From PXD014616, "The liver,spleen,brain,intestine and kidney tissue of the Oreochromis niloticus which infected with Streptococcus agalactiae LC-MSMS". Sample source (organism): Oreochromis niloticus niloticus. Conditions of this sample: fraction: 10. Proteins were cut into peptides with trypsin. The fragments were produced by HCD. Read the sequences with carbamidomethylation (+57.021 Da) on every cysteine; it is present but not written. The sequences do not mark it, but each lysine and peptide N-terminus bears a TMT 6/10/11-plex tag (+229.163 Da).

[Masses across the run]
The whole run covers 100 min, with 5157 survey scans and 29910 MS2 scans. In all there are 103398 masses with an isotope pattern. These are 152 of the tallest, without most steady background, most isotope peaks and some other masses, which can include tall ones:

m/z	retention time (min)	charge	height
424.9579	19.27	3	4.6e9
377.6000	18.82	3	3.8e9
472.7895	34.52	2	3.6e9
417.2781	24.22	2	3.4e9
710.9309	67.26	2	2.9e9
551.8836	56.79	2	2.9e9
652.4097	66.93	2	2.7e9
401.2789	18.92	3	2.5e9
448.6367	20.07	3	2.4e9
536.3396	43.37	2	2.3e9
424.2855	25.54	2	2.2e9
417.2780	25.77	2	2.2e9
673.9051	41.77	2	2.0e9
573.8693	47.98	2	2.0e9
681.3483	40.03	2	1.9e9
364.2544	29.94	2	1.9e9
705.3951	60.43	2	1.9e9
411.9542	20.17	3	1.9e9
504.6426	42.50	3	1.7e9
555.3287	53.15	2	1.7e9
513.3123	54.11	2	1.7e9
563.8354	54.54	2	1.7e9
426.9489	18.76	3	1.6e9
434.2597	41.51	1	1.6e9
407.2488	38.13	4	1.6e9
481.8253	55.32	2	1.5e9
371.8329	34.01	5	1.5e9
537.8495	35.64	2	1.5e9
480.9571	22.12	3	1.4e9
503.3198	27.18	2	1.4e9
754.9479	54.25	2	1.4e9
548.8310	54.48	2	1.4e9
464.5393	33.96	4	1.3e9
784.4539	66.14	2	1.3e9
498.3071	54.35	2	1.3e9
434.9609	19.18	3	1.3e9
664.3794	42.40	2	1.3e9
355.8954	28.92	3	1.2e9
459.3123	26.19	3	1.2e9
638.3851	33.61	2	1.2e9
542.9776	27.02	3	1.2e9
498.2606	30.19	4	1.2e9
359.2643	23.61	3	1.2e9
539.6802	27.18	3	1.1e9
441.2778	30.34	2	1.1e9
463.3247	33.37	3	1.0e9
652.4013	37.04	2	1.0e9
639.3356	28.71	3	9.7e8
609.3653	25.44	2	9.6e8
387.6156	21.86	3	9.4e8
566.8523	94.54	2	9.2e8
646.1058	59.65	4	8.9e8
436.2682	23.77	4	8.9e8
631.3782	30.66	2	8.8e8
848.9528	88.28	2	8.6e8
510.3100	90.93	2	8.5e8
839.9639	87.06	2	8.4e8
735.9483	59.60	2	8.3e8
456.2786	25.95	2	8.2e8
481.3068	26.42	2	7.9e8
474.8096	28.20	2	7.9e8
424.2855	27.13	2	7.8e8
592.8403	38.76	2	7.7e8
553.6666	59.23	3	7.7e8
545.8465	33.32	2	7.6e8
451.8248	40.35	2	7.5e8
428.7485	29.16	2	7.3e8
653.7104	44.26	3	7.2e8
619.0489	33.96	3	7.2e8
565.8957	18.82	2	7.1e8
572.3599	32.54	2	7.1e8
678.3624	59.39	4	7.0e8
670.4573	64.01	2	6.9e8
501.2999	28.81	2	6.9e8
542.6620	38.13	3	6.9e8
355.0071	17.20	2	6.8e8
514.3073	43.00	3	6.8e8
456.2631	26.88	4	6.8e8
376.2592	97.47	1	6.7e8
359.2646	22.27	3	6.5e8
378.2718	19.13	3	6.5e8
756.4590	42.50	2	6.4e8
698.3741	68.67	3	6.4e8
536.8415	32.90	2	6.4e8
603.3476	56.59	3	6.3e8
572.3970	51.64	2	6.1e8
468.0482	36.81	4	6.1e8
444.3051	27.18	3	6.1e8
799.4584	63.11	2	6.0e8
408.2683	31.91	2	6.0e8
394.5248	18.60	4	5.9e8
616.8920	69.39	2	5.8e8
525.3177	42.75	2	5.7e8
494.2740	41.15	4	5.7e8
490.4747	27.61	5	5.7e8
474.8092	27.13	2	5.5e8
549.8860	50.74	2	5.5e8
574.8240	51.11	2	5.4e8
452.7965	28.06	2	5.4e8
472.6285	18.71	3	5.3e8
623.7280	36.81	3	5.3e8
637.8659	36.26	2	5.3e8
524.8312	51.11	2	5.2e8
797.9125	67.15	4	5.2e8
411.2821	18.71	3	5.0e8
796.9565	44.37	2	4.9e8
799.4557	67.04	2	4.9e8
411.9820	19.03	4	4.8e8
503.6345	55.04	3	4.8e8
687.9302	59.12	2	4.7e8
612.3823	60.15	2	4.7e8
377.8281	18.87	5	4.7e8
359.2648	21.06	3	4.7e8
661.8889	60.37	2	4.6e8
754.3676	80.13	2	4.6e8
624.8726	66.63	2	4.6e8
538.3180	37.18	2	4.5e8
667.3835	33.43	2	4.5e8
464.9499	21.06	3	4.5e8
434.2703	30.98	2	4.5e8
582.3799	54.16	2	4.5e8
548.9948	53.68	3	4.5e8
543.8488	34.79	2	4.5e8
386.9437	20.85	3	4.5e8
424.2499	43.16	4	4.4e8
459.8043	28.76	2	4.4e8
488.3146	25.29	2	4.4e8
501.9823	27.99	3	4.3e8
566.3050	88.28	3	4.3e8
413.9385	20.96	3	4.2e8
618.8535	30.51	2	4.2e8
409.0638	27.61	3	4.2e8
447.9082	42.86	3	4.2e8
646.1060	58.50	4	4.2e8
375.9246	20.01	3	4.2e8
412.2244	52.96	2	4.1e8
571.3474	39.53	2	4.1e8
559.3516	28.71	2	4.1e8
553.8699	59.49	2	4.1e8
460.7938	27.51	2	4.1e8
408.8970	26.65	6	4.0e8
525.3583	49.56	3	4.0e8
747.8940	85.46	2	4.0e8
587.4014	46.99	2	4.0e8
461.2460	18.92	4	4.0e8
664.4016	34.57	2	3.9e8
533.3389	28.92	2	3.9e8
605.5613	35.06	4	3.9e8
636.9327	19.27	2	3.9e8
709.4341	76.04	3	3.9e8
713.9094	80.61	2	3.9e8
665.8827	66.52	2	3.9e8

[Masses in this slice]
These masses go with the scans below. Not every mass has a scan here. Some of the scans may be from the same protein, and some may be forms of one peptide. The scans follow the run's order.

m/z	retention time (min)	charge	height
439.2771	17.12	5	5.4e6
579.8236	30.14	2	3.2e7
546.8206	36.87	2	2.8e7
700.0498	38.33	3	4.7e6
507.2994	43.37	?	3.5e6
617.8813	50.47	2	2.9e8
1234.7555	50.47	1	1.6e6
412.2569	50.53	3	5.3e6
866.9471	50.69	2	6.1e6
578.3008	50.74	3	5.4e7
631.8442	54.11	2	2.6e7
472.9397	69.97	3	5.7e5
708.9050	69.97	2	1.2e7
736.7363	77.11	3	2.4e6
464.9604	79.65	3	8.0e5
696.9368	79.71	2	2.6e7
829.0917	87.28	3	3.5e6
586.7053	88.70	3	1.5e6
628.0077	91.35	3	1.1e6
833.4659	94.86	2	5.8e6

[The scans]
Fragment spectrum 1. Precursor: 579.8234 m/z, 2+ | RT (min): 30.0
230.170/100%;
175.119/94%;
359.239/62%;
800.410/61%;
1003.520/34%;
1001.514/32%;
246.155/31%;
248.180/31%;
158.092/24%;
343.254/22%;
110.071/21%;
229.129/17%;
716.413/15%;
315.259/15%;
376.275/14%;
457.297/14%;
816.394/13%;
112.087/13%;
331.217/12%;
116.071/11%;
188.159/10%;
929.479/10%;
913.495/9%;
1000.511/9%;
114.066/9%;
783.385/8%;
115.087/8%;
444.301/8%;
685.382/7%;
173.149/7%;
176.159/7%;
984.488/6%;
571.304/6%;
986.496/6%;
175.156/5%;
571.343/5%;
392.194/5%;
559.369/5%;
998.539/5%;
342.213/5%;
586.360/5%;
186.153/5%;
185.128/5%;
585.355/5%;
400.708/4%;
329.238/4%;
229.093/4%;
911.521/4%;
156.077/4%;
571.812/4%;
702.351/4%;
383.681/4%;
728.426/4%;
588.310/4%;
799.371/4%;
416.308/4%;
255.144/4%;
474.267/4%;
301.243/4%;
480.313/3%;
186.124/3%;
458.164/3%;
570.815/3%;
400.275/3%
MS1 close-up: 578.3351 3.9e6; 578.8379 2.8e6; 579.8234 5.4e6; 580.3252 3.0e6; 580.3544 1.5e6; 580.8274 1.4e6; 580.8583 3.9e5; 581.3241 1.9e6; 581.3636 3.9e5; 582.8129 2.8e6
What it could be:
1) LNNNDLAR (0.99)
Annotation:
- y1+, 175.119
- y2+, 246.155
- y3+, 359.239
- y4+, 474.267
- y5+, 588.310
- y6+, 702.351
- y7+, 816.394
- b1+, 343.254
- b2+, 457.297
- b3+, 571.343
- b4+, 685.382
- b5+, 800.410
- b6+, 913.495
- y1-NH3+, 158.092
- y2-NH3+, 229.129
- y3-NH3+, 342.213
- y7-NH3+, 799.371
- b5-NH3+, 783.385
- a1+, 315.259
- precursor-H2O++, 570.815
- int(LA), 185.128
- int(NN), 229.093
- int(NNND), 458.164
- R-NH3 immonium, 112.087
- tag ion, 230.170

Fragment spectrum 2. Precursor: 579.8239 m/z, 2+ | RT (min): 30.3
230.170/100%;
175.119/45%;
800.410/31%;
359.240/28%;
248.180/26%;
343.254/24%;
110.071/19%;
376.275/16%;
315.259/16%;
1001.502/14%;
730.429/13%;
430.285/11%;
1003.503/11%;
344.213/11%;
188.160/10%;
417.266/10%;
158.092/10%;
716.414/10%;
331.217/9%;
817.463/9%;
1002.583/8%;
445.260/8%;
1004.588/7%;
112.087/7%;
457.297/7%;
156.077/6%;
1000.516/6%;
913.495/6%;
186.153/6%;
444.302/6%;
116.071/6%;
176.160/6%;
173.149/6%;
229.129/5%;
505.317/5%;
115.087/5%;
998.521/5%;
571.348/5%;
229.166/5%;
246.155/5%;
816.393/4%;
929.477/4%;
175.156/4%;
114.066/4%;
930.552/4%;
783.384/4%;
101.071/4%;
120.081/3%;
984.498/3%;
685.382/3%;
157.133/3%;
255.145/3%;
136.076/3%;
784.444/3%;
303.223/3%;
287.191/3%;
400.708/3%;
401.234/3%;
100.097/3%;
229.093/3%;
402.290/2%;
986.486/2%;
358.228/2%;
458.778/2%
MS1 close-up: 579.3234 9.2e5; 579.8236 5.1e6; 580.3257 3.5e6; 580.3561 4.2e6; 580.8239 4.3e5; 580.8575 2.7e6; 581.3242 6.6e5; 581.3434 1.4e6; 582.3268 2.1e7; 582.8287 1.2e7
Same precursor as scan 1 and at about the same time. The peaks in common include that scan's b2+, b4+, b5+, b6+, y1+, y2+, y3+ and y7+.
What it could be:
1) LNNNDLAR (0.99)
Annotation:
- y1+, 175.119
- y2+, 246.155
- y3+, 359.240
- y7+, 816.393
- b1+, 343.254
- b2+, 457.297
- b4+, 685.382
- b5+, 800.410
- b6+, 913.495
- y1-NH3+, 158.092
- y2-NH3+, 229.129
- b5-NH3+, 783.384
- a1+, 315.259
- R-NH3 immonium, 112.087
- tag ion, 230.170

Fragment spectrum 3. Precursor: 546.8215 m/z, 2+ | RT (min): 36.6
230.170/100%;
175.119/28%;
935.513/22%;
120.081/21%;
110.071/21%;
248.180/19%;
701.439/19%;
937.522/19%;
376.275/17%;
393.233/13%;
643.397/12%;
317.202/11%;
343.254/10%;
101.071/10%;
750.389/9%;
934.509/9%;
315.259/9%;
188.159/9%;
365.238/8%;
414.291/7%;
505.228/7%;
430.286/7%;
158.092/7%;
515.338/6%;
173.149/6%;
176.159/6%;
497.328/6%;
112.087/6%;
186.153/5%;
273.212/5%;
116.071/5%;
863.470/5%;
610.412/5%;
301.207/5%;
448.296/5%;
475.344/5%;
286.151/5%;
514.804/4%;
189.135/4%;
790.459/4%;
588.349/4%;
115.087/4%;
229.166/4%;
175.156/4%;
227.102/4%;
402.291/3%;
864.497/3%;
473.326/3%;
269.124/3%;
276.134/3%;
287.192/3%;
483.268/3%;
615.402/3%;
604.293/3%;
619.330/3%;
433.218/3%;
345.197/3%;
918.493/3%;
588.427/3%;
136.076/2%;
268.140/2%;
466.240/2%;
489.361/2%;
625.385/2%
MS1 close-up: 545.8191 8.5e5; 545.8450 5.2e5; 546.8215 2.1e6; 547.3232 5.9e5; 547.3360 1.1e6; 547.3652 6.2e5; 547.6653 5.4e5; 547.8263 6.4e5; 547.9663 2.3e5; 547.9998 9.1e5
What it could be:
1) IATQFQR (0.99)
Annotation:
- y1+, 175.119
- y6+, 750.389
- b1+, 343.254
- b2+, 414.291
- b3+, 515.338
- b4+, 643.397
- b5+, 790.459
- y1-NH3+, 158.092
- y2-NH3+, 286.151
- y3-NH3+, 433.218
- b3-H2O+, 497.328
- b4-H2O+, 625.385
- a1+, 315.259
- a4+, 615.402
- Q immonium, 101.071
- R-NH3 immonium, 112.087
- F immonium, 120.081
- tag ion, 230.170

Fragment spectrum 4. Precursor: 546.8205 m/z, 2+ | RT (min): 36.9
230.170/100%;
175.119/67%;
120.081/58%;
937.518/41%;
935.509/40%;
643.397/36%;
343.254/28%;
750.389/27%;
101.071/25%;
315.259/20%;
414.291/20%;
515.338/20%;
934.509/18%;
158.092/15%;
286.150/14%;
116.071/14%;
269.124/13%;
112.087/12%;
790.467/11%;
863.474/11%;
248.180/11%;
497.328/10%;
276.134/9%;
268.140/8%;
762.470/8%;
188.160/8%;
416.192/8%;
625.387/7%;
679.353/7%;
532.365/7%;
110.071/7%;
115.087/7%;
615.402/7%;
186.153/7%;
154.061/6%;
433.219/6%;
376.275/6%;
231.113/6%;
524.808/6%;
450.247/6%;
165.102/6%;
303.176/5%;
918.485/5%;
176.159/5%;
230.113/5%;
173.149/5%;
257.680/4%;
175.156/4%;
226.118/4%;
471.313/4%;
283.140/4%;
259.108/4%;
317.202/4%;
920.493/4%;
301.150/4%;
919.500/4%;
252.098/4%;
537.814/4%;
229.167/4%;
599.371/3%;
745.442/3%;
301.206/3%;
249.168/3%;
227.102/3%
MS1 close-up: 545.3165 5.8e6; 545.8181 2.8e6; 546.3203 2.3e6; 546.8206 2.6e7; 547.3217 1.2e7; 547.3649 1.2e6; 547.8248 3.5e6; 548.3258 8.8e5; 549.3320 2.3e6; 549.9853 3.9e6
Same precursor as scan 3 and at about the same time. The peaks in common include that scan's b1+, b2+, b3+, b4+, b5+, y1+ and y6+.
What it could be:
1) IATQFQR (0.99)
Annotation:
- y1+, 175.119
- y2+, 303.176
- y3+, 450.247
- y5+, 679.353
- y6+, 750.389
- b1+, 343.254
- b2+, 414.291
- b3+, 515.338
- b4+, 643.397
- b5+, 790.467
- y1-NH3+, 158.092
- y2-NH3+, 286.150
- y3-NH3+, 433.219
- b3-H2O+, 497.328
- b4-H2O+, 625.387
- a1+, 315.259
- a4+, 615.402
- a5+, 762.470
- precursor-H2O++, 537.814
- int(TQ), 230.113
- int(QF), 276.134
- int(ATQ-H2O), 283.140
- int(ATQ), 301.150
- Q immonium, 101.071
- R-NH3 immonium, 112.087
- F immonium, 120.081
- tag ion, 230.170

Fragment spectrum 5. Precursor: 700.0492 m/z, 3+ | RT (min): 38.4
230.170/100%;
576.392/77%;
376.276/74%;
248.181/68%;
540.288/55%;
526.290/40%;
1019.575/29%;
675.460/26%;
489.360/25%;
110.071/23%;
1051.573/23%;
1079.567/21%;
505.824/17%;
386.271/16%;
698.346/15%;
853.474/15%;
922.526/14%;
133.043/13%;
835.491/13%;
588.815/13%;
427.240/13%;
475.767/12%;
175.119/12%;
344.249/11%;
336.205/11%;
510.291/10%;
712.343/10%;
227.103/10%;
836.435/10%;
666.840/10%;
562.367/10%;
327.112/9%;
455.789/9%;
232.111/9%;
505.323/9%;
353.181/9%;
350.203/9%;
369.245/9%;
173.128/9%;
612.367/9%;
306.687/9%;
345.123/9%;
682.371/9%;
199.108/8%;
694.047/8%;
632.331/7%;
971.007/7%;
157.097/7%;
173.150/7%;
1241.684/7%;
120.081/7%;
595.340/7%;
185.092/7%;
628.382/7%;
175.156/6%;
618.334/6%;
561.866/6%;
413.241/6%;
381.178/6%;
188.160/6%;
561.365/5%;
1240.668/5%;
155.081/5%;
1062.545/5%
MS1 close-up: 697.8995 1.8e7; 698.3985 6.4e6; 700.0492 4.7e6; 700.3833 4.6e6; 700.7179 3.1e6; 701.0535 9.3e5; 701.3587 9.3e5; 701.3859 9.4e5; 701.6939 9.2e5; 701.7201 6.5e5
What it could be:
1) RPESPGPEPSCVSLK (0.99)
Annotation:
- y1+, 376.276
- y2+, 489.360
- y3+, 576.392
- y4+, 675.460
- y5+, 835.491
- y6+, 922.526
- y7+, 1019.575
- y7++, 510.291
- b1+, 386.271
- b3+, 612.367
- b3++, 306.687
- b4++, 350.203
- b6+, 853.474
- b6++, 427.240
- b7++, 475.767
- b8+, 1079.567
- b8++, 540.288
- b9++, 588.815
- b10++, 632.331
- b11++, 712.343
- b3-NH3+, 595.340
- b4-NH3+, 682.371
- b8-NH3+, 1062.545
- a8+, 1051.573
- precursor-H2O+++, 694.047
- int(PG), 155.081
- int(SP-CO), 157.097
- int(SP), 185.092
- int(PE-CO), 199.108
- int(PE), 227.103
- int(PSC-H2O), 327.112
- int(PSC), 345.123
- int(PGPE), 381.178
- C(cam) immonium, 133.043
- tag ion, 230.170

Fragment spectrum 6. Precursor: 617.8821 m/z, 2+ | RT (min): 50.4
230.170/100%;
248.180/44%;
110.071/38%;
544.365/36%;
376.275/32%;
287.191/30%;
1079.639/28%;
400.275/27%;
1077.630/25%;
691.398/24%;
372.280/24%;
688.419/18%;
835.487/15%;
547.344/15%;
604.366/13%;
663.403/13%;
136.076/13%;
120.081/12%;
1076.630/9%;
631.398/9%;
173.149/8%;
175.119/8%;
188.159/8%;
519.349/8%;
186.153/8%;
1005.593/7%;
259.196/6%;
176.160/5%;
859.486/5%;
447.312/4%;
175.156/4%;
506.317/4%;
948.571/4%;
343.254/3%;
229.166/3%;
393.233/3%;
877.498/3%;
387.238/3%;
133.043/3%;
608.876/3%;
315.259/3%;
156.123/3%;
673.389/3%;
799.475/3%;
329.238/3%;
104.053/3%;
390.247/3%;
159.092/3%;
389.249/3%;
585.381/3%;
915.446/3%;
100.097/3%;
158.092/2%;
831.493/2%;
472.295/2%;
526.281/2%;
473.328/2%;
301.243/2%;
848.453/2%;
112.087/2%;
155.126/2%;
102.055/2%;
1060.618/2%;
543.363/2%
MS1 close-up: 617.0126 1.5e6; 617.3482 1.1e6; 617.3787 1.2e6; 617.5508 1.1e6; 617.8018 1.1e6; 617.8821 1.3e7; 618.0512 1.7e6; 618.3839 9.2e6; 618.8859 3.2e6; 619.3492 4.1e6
What it could be:
1) GLFGSPAK (0.99)
Annotation:
- y1+, 376.275
- y2+, 447.312
- y3+, 544.365
- y4+, 631.398
- y5+, 688.419
- y6+, 835.487
- y7+, 948.571
- b1+, 287.191
- b2+, 400.275
- b3+, 547.344
- b4+, 604.366
- b5+, 691.398
- b7+, 859.486
- b5-H2O+, 673.389
- a1+, 259.196
- a2+, 372.280
- a3+, 519.349
- a5+, 663.403
- a7+, 831.493
- precursor-H2O++, 608.876
- F immonium, 120.081
- tag ion, 230.170

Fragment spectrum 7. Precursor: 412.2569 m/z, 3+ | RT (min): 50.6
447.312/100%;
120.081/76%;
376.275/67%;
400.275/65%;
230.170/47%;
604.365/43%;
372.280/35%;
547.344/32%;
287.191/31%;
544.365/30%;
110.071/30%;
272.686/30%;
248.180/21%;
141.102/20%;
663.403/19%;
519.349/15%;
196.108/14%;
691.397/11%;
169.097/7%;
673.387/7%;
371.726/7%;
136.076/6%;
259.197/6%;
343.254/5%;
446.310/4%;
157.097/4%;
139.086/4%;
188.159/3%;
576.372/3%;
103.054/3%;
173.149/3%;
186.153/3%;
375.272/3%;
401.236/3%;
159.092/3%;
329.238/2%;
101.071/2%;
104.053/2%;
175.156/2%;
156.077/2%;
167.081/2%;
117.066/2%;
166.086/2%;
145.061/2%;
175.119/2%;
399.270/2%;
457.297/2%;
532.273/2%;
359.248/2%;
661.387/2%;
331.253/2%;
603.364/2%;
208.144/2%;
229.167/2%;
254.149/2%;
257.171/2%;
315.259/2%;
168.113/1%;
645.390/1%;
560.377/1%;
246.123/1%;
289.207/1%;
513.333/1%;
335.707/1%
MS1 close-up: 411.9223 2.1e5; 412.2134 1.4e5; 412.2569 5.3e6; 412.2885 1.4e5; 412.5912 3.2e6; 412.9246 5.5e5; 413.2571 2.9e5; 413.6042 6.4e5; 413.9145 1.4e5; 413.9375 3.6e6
Same neutral mass as scan 6, in a different charge state and at about the same time. Recurring here: scan 6's b1+, b2+, b3+, b4+, b5+, y1+, y2+ and y3+.
What it could be:
1) GLFGSPAK (0.99)
Annotation:
- y1+, 376.275
- y2+, 447.312
- y3+, 544.365
- y3++, 272.686
- b1+, 287.191
- b2+, 400.275
- b3+, 547.344
- b4+, 604.365
- b5+, 691.397
- y1-NH3+, 359.248
- y5-H2O++, 335.707
- b5-H2O+, 673.387
- a1+, 259.197
- a2+, 372.280
- a3+, 519.349
- a4+, 576.372
- a5+, 663.403
- int(GS-CO), 117.066
- int(PA-CO), 141.102
- int(GS), 145.061
- int(PA), 169.097
- F immonium, 120.081
- tag ion, 230.170

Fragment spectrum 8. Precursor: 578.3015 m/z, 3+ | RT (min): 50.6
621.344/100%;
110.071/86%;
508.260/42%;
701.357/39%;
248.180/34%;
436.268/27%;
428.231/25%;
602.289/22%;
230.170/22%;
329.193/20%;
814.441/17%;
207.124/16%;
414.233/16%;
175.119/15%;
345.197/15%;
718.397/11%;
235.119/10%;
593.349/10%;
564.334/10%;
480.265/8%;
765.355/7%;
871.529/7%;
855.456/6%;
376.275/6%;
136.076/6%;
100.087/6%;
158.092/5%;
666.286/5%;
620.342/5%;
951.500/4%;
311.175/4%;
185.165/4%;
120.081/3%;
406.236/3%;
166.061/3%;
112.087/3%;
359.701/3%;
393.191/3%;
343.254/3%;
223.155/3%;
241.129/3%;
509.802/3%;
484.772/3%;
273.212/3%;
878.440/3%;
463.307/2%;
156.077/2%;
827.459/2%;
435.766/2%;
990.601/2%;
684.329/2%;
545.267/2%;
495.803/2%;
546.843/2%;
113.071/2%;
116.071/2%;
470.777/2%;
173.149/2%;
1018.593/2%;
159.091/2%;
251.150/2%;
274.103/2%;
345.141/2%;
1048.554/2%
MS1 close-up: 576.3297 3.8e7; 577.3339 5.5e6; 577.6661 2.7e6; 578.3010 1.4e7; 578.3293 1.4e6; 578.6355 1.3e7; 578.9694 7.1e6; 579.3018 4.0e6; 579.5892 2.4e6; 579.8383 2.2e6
What it could be:
1) DYLPHIVGTDAM(ox)R (0.99)
Annotation:
- y1+, 175.119
- y3+, 393.191
- y6+, 666.286
- y7+, 765.355
- y8+, 878.440
- b1+, 345.197
- b2+, 508.260
- b3+, 621.344
- b4+, 718.397
- b5+, 855.456
- b5++, 428.231
- b6++, 484.772
- y1-NH3+, 158.092
- y3-CH4SO+, 329.193
- y5-CH4SO+, 545.267
- y6-CH4SO+, 602.289
- y7-CH4SO+, 701.357
- y8-CH4SO+, 814.441
- y9-CH4SO+, 951.500
- y10-CH4SO+, 1048.554
- a2+, 480.265
- a3+, 593.349
- a5+, 827.459
- int(PH-CO), 207.124
- int(HI-CO), 223.155
- int(PH), 235.119
- int(HI), 251.150
- int(GTD), 274.103
- int(GTDA), 345.141
- H immonium, 110.071
- R-NH3 immonium, 112.087
- Y immonium, 136.076
- tag ion, 230.170

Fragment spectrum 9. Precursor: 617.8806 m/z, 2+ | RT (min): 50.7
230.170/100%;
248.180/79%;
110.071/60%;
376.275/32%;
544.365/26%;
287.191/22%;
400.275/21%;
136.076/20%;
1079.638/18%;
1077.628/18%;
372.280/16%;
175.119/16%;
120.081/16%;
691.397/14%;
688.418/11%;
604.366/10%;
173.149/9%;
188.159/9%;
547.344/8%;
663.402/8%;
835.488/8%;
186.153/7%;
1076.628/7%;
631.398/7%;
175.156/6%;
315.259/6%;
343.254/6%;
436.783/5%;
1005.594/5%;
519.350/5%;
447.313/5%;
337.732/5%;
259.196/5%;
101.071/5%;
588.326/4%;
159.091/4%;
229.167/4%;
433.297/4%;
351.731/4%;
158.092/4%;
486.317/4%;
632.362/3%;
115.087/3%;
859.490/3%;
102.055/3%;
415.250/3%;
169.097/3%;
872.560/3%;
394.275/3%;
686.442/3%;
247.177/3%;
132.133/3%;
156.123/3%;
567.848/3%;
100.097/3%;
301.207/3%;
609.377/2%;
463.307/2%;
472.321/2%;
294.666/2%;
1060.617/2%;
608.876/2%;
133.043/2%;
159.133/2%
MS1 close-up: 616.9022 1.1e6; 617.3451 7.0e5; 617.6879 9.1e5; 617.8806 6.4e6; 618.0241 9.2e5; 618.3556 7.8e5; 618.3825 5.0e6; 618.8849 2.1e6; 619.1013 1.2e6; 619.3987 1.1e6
The same neutral mass as scan 7, in a different charge state and at about the same time. Shared peaks include scan 7's b1+, b2+, b3+, b4+, b5+, y1+, y2+ and y3+.
What it could be:
1) GLFGSPAK (0.99)
Annotation:
- y1+, 376.275
- y2+, 447.313
- y3+, 544.365
- y4+, 631.398
- y5+, 688.418
- y6+, 835.488
- b1+, 287.191
- b2+, 400.275
- b3+, 547.344
- b4+, 604.366
- b5+, 691.397
- b7+, 859.490
- a1+, 259.196
- a2+, 372.280
- a3+, 519.350
- a5+, 663.402
- precursor-H2O++, 608.876
- F immonium, 120.081
- tag ion, 230.170
- precursor-H2O++ M+1, 609.377

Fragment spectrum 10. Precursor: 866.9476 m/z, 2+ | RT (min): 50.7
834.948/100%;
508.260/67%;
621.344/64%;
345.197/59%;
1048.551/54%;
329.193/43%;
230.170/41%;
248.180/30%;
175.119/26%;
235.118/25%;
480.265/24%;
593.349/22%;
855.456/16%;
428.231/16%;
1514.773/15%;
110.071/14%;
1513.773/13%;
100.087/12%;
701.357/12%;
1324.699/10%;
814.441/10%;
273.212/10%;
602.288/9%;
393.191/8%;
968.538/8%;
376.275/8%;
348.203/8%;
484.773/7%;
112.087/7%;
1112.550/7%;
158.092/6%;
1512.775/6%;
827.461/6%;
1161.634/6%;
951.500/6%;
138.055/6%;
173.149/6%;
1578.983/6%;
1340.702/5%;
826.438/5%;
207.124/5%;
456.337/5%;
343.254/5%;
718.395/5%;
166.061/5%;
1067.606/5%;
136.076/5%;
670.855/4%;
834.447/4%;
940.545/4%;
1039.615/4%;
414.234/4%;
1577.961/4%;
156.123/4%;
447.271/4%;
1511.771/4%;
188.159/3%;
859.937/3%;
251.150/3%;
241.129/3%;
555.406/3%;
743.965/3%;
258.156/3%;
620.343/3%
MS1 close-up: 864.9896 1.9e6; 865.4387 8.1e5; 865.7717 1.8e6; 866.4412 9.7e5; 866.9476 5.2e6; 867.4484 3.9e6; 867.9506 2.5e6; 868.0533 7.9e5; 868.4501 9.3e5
The same neutral mass as scan 8, at another charge and at about the same time. Recurring here: scan 8's b1+, b2+, b3+, b4+, b5+, b6++, y1+ and y3+.
What it could be:
1) DYLPHIVGTDAM(ox)R (0.99)
Annotation:
- y1+, 175.119
- y3+, 393.191
- y10+, 1112.550
- b1+, 345.197
- b2+, 508.260
- b3+, 621.344
- b4+, 718.395
- b5+, 855.456
- b6+, 968.538
- b6++, 484.773
- b7+, 1067.606
- b10+, 1340.702
- b10++, 670.855
- y1-NH3+, 158.092
- y2-CH4SO+, 258.156
- y3-CH4SO+, 329.193
- y6-CH4SO+, 602.288
- y7-CH4SO+, 701.357
- y8-CH4SO+, 814.441
- y9-CH4SO+, 951.500
- y10-CH4SO+, 1048.551
- y11-CH4SO+, 1161.634
- y12-CH4SO+, 1324.699
- a2+, 480.265
- a3+, 593.349
- a5+, 827.461
- a6+, 940.545
- a7+, 1039.615
- precursor-CH4SO++, 834.948
- int(LPH), 348.203
- int(PHIV), 447.271
- H immonium, 110.071
- R-NH3 immonium, 112.087
- Y immonium, 136.076
- tag ion, 230.170

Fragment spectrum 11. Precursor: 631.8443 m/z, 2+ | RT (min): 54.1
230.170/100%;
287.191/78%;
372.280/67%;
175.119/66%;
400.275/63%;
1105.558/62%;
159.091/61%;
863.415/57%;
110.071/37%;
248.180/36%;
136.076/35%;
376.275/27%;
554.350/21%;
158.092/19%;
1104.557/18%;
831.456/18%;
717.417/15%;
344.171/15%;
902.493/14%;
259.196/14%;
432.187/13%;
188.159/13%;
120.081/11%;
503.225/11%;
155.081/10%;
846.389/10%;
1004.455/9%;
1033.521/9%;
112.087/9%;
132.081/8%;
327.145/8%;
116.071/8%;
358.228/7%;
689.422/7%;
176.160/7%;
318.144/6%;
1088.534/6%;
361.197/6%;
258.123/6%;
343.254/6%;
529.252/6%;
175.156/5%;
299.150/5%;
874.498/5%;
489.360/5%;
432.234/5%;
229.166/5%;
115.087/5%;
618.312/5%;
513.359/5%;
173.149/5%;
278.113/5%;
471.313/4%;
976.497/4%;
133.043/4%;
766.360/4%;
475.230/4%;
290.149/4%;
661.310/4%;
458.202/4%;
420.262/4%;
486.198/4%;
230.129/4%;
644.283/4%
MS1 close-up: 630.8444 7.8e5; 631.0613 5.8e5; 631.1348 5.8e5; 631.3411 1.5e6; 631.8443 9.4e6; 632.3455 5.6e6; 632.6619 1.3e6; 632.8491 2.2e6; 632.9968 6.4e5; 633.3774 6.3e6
What it could be:
1) GIPGYNAWR (0.99)
Annotation:
- y1+, 175.119
- y2+, 361.197
- y3+, 432.234
- y6+, 766.360
- y7+, 863.415
- y8+, 976.497
- b1+, 287.191
- b2+, 400.275
- b4+, 554.350
- b5+, 717.417
- b6+, 831.456
- b7+, 902.493
- y1-NH3+, 158.092
- y2-NH3+, 344.171
- y4-NH3+, 529.252
- y7-NH3+, 846.389
- a1+, 259.196
- a2+, 372.280
- a5+, 689.422
- a7+, 874.498
- int(PG), 155.081
- int(AW-CO), 230.129
- int(AW), 258.123
- int(YN), 278.113
- int(PGY), 318.144
- int(PGYN), 432.187
- int(PGYNA), 503.225
- R-NH3 immonium, 112.087
- Y immonium, 136.076
- W immonium, 159.091
- tag ion, 230.170

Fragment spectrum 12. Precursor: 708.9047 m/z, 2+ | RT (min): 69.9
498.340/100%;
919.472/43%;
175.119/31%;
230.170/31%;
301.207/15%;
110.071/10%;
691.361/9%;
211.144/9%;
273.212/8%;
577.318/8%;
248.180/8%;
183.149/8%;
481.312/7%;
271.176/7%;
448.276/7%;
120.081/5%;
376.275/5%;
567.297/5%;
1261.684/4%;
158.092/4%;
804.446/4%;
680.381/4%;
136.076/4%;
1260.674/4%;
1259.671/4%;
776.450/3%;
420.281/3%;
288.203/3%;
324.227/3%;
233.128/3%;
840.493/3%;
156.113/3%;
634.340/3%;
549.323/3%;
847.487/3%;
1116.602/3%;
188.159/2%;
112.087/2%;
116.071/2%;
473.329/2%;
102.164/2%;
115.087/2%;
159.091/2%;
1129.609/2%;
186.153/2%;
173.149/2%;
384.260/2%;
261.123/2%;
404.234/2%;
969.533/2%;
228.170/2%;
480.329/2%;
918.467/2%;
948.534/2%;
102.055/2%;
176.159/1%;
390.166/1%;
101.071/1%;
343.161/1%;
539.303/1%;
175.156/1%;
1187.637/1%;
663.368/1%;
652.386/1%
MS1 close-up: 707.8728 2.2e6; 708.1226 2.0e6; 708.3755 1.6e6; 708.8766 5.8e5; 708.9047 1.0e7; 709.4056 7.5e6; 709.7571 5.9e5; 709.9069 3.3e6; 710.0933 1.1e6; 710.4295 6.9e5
What it could be:
1) AFEGGIDPLLR (0.99)
Annotation:
- y1+, 175.119
- y2+, 288.203
- y4+, 498.340
- y8+, 840.493
- y9+, 969.533
- y10+, 1116.602
- b1+, 301.207
- b2+, 448.276
- b3+, 577.318
- b4+, 634.340
- b5+, 691.361
- b6+, 804.446
- b7+, 919.472
- b9+, 1129.609
- y1-NH3+, 158.092
- y2-NH3+, 271.176
- y3-NH3+, 384.260
- y4-H2O+, 480.329
- y4-NH3+, 481.312
- a1+, 273.212
- a2+, 420.281
- a3+, 549.323
- a5+, 663.368
- a6+, 776.450
- int(PL-CO), 183.149
- int(PL), 211.144
- int(PLL), 324.227
- int(GGID), 343.161
- E immonium, 102.055
- R-NH3 immonium, 112.087
- F immonium, 120.081
- tag ion, 230.170

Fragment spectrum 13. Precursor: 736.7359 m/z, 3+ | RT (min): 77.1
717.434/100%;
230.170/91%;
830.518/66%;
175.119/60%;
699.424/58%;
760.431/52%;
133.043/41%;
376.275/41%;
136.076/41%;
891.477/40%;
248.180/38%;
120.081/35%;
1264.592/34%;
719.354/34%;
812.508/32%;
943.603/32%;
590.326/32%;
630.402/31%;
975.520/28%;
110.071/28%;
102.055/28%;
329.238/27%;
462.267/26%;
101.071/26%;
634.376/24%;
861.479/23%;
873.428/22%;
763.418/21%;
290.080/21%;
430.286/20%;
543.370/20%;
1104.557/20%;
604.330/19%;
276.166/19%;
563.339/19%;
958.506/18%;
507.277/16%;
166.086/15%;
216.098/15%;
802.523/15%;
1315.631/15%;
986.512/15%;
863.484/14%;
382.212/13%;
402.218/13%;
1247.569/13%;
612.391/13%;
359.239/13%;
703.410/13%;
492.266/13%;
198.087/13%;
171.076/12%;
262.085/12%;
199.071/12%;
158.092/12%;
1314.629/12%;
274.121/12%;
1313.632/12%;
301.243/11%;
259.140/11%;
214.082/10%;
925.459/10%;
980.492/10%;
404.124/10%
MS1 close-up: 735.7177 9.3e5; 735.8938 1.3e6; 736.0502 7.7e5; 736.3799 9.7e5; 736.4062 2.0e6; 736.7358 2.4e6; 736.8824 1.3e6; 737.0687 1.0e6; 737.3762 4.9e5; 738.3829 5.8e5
What it could be:
1) VTLSSIICENTGIQSVTR via the M+1 peak (0.99)
Annotation:
- y1+, 175.119
- y2+, 276.166
- y4+, 462.267
- y5+, 590.326
- y6+, 703.410
- y7+, 760.431
- y8+, 861.479
- y9+, 975.520
- y10+, 1104.557
- y11+, 1264.592
- b1+, 329.238
- b2+, 430.286
- b3+, 543.370
- b4+, 630.402
- b5+, 717.434
- b6+, 830.518
- b7+, 943.603
- y1-NH3+, 158.092
- y2-NH3+, 259.140
- y11-NH3+, 1247.569
- b4-H2O+, 612.391
- b5-H2O+, 699.424
- b6-H2O+, 812.508
- a1+, 301.243
- a6+, 802.523
- int(NT-H2O), 198.087
- int(NT), 216.098
- int(CE-CO), 262.085
- int(IC), 274.121
- int(CE), 290.080
- int(CEN), 404.124
- Q immonium, 101.071
- E immonium, 102.055
- C(cam) immonium, 133.043
- tag ion, 230.170

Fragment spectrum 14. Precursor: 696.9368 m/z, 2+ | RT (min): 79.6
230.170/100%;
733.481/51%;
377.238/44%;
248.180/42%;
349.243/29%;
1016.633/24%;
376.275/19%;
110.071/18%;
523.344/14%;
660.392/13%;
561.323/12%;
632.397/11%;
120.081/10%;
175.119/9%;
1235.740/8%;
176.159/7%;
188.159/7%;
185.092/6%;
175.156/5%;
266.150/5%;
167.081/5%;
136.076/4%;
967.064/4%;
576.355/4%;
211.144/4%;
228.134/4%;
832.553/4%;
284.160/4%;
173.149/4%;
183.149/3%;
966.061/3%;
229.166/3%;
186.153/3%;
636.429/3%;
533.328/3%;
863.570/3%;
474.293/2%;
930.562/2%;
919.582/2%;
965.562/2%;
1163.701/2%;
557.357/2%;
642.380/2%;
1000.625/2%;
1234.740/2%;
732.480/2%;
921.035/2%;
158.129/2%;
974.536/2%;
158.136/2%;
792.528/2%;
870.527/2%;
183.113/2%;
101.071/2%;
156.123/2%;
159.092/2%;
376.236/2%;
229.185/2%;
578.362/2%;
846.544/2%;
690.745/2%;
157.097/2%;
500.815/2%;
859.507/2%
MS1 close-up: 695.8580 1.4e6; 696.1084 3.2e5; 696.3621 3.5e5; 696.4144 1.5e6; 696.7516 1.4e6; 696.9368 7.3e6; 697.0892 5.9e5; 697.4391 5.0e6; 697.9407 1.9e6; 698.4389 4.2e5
What it could be:
1) FPSVPLFK (0.99)
Annotation:
- y1+, 376.275
- y2+, 523.344
- y3+, 636.429
- y4+, 733.481
- y5+, 832.553
- y6+, 919.582
- y7+, 1016.633
- b1+, 377.238
- b2+, 474.293
- b3+, 561.323
- b4+, 660.392
- b6+, 870.527
- b4-H2O+, 642.380
- a1+, 349.243
- a3+, 533.328
- a4+, 632.397
- int(PS-CO), 157.097
- int(PS-H2O), 167.081
- int(PL-CO), 183.149
- int(PS), 185.092
- int(PL), 211.144
- int(PSV-H2O), 266.150
- int(PSV), 284.160
- F immonium, 120.081
- tag ion, 230.170

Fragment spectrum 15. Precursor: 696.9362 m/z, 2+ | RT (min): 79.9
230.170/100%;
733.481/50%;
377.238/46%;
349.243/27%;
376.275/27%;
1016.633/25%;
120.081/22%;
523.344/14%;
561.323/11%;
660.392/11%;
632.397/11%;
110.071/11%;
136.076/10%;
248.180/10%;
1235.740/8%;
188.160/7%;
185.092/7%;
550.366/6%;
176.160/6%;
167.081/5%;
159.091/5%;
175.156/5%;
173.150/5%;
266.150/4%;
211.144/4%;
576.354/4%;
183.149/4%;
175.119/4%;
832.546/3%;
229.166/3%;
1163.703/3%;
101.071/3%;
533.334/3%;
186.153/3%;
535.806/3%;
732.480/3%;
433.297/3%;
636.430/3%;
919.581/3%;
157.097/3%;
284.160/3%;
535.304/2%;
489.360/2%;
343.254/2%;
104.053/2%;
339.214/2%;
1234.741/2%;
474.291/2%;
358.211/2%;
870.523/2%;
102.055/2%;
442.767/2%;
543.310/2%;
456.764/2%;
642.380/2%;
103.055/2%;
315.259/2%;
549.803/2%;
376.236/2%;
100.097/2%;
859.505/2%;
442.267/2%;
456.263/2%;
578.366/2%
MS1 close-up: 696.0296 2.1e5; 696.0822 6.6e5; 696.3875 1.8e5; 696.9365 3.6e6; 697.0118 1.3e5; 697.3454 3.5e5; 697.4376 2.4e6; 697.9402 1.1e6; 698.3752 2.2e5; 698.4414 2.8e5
The same precursor as scan 14 and at about the same time. Shared peaks include that scan's b6+, y1+, y2+, y3+, y4+, y5+, y6+ and y7+.
What it could be:
1) FPSVPLFK (0.99)
Annotation:
- y1+, 376.275
- y2+, 523.344
- y3+, 636.430
- y4+, 733.481
- y5+, 832.546
- y6+, 919.581
- y7+, 1016.633
- b1+, 377.238
- b2+, 474.291
- b3+, 561.323
- b4+, 660.392
- b6+, 870.523
- b3-H2O+, 543.310
- b4-H2O+, 642.380
- a1+, 349.243
- a3+, 533.334
- a4+, 632.397
- int(PS-CO), 157.097
- int(PS-H2O), 167.081
- int(PL-CO), 183.149
- int(PS), 185.092
- int(PL), 211.144
- int(PSV-H2O), 266.150
- int(PSV), 284.160
- int(PLF), 358.211
- F immonium, 120.081
- tag ion, 230.170

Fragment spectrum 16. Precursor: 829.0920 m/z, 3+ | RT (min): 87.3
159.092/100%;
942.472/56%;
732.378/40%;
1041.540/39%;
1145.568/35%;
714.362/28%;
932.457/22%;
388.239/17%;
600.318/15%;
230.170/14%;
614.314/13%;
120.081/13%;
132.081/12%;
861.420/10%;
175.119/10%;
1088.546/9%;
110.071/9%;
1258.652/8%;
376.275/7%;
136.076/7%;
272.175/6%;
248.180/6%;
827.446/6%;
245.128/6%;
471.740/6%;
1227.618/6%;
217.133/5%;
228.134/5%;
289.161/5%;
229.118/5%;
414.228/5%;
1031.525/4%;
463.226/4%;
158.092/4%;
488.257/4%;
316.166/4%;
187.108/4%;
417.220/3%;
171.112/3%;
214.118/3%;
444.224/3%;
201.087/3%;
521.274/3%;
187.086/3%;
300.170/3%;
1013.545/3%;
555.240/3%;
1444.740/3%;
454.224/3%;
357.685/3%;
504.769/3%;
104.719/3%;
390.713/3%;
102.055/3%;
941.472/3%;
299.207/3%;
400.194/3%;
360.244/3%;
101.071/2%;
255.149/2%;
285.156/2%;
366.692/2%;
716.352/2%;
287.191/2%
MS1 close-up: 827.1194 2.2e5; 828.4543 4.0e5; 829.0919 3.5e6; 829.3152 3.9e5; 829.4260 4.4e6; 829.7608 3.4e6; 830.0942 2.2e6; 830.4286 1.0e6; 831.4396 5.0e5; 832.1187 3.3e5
What it could be:
1) GTPDNIDVWLGGVAEPFAQGGR (0.99)
Annotation:
- y1+, 175.119
- y3+, 289.161
- y4+, 417.220
- y5+, 488.257
- y7+, 732.378
- y7++, 366.692
- y8+, 861.420
- y9+, 932.457
- y10+, 1031.525
- y11+, 1088.546
- y12+, 1145.568
- y13+, 1258.652
- y14+, 1444.740
- b1+, 287.191
- b2+, 388.239
- b4+, 600.318
- b5+, 714.362
- b6+, 827.446
- b7+, 942.472
- b8+, 1041.540
- b9+, 1227.618
- y1-NH3+, 158.092
- y4-NH3+, 400.194
- a2+, 360.244
- a8+, 1013.545
- int(LG), 171.112
- int(AE), 201.087
- int(GGV), 214.118
- int(PF-CO), 217.133
- int(NI), 228.134
- int(ID), 229.118
- int(PF), 245.128
- int(WL-CO), 272.175
- int(GGVA), 285.156
- int(WL), 300.170
- int(PFA), 316.166
- int(PFAQ), 444.224
- int(PDNID), 555.240
- Q immonium, 101.071
- E immonium, 102.055
- F immonium, 120.081
- W immonium, 159.092
- tag ion, 230.170

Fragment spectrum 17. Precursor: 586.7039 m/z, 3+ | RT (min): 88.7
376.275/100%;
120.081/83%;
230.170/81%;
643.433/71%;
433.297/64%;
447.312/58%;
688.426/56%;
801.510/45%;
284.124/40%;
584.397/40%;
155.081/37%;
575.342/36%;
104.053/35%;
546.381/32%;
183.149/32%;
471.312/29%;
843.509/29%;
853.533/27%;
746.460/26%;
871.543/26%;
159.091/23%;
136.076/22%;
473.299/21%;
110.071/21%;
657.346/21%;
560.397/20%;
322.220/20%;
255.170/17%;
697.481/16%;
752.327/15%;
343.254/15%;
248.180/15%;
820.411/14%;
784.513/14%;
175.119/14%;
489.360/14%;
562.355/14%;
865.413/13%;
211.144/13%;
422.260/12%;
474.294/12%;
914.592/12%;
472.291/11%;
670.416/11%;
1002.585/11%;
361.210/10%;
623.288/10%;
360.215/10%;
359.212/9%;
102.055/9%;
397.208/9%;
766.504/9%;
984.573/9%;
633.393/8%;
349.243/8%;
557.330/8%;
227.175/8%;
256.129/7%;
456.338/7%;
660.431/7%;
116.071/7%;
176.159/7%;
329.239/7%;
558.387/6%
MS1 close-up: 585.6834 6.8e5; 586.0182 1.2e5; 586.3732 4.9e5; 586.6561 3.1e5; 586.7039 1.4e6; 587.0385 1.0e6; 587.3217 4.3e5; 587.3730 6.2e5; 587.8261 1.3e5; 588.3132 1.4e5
What it could be:
1) LQILSSMLPLGK (0.99)
Annotation:
- y1+, 376.275
- y2+, 433.297
- y3+, 546.381
- y4+, 643.433
- y4++, 322.220
- b1+, 343.254
- b2+, 471.312
- b3+, 584.397
- b4+, 697.481
- b5+, 784.513
- b6+, 871.543
- b7+, 1002.585
- b5-H2O+, 766.504
- b6-H2O+, 853.533
- b7-H2O+, 984.573
- M immonium, 104.053
- tag ion, 230.170

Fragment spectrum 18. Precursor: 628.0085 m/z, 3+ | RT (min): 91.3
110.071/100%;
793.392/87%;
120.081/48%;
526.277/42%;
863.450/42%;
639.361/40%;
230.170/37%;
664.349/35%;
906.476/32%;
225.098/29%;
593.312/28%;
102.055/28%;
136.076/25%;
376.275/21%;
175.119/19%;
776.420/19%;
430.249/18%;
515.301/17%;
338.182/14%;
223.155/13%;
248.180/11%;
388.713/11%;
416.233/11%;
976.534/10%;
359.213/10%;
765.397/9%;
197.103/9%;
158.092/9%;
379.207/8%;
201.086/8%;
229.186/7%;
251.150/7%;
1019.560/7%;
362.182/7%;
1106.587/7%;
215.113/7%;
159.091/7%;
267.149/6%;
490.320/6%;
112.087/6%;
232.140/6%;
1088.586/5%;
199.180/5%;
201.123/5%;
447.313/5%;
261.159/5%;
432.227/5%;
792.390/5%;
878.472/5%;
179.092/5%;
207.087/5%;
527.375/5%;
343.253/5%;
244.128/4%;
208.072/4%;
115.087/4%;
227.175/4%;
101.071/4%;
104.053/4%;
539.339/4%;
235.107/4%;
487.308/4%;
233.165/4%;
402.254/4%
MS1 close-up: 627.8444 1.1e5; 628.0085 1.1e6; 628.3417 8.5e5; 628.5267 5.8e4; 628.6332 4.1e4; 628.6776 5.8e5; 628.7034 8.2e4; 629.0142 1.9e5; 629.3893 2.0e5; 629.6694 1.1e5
What it could be:
1) EAYAELISHIFFGR (0.99)
Annotation:
- y1+, 175.119
- y2+, 232.140
- y3+, 379.207
- y4+, 526.277
- y5+, 639.361
- y6+, 776.420
- y6++, 388.713
- y7+, 863.450
- y7++, 432.227
- y8+, 976.534
- b1+, 359.213
- b2+, 430.249
- b3+, 593.312
- b4+, 664.349
- b5+, 793.392
- b6+, 906.476
- b7+, 1019.560
- b8+, 1106.587
- y1-NH3+, 158.092
- y2-NH3+, 215.113
- y3-NH3+, 362.182
- b8-H2O+, 1088.586
- a2+, 402.254
- a5+, 765.397
- int(SH-CO), 197.103
- int(LI-CO), 199.180
- int(AE), 201.086
- int(IS), 201.123
- int(SH-H2O), 207.087
- int(HI-CO), 223.155
- int(SH), 225.098
- int(LI), 227.175
- int(IF-CO), 233.165
- int(AY), 235.107
- int(HI), 251.150
- int(IF), 261.159
- int(ISH), 338.182
- E immonium, 102.055
- H immonium, 110.071
- R-NH3 immonium, 112.087
- F immonium, 120.081
- Y immonium, 136.076
- tag ion, 230.170

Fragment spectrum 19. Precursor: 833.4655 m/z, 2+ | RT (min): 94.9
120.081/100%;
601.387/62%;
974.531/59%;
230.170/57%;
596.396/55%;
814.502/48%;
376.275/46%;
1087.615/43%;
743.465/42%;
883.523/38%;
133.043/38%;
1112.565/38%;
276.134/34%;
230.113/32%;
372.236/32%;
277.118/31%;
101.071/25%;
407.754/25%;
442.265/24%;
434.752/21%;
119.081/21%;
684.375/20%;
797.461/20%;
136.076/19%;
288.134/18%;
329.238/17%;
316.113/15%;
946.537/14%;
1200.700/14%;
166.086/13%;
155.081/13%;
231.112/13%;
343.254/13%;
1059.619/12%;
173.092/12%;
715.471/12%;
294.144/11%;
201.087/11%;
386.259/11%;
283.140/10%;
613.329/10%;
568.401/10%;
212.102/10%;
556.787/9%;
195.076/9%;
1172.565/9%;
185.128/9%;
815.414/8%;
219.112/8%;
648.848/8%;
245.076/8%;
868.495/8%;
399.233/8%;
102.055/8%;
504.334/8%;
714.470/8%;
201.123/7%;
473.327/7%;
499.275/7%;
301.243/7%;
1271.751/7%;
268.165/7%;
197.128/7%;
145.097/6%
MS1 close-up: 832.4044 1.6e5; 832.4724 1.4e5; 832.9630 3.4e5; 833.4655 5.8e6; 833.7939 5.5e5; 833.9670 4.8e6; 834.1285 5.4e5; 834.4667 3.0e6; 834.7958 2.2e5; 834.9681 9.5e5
What it could be:
1) VGPLFACLIATQF (0.99)
Annotation:
- y1+, 166.086
- y2+, 294.144
- b1+, 329.238
- b2+, 386.259
- b4+, 596.396
- b5+, 743.465
- b6+, 814.502
- b7+, 974.531
- b8+, 1087.615
- b9+, 1200.700
- y2-H2O+, 276.134
- y2-NH3+, 277.118
- a1+, 301.243
- a4+, 568.401
- a5+, 715.471
- a7+, 946.537
- a8+, 1059.619
- int(GPL), 268.165
- Q immonium, 101.071
- F immonium, 120.081
- C(cam) immonium, 133.043
- tag ion, 230.170

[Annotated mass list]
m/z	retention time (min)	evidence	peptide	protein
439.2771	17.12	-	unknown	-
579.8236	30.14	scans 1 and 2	LNNNDLAR	mpx
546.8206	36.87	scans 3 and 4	IATQFQR	mpx
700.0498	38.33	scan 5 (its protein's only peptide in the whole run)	RPESPGPEPSCVSLK	NACHT domain-containing protein (A0A669EZD5) (rests on one peptide)
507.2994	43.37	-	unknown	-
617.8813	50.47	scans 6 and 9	GLFGSPAK	mpx
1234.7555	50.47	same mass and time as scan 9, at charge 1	GLFGSPAK	mpx
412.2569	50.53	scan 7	GLFGSPAK	mpx
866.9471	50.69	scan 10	DYLPHIVGTDAM(ox)R	mpx
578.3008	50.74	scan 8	DYLPHIVGTDAM(ox)R	mpx
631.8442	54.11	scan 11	GIPGYNAWR	mpx
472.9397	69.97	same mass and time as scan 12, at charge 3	AFEGGIDPLLR	mpx
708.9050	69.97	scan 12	AFEGGIDPLLR	mpx
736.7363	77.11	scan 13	VTLSSIICENTGIQSVTR via the M+1 peak	mpx
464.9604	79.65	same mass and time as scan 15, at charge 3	FPSVPLFK	mpx
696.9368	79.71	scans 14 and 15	FPSVPLFK	mpx
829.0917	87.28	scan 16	GTPDNIDVWLGGVAEPFAQGGR	mpx
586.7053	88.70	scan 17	LQILSSMLPLGK	H6PD
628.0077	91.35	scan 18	EAYAELISHIFFGR	H6PD
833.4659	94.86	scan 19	VGPLFACLIATQF	mpx

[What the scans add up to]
- Scans 1, 2, 3, 4, 6, 7, 8, 9, 10, 11, 12, 13, 14, 15, 16 and 19: 10 peptides of Myeloid-specific peroxidase (mpx, I3J6I9). These scans cover residues 450-462, 512-519, 528-546, 585-593, 611-618, 625-661 and 687-704 of its 810 residues.
- Scans 17 and 18: 2 peptides of Hexose-6-phosphate dehydrogenase/glucose 1-dehydrogenase (H6PD, I3J895). These scans cover residues 299-310 and 457-470 of its 791 residues.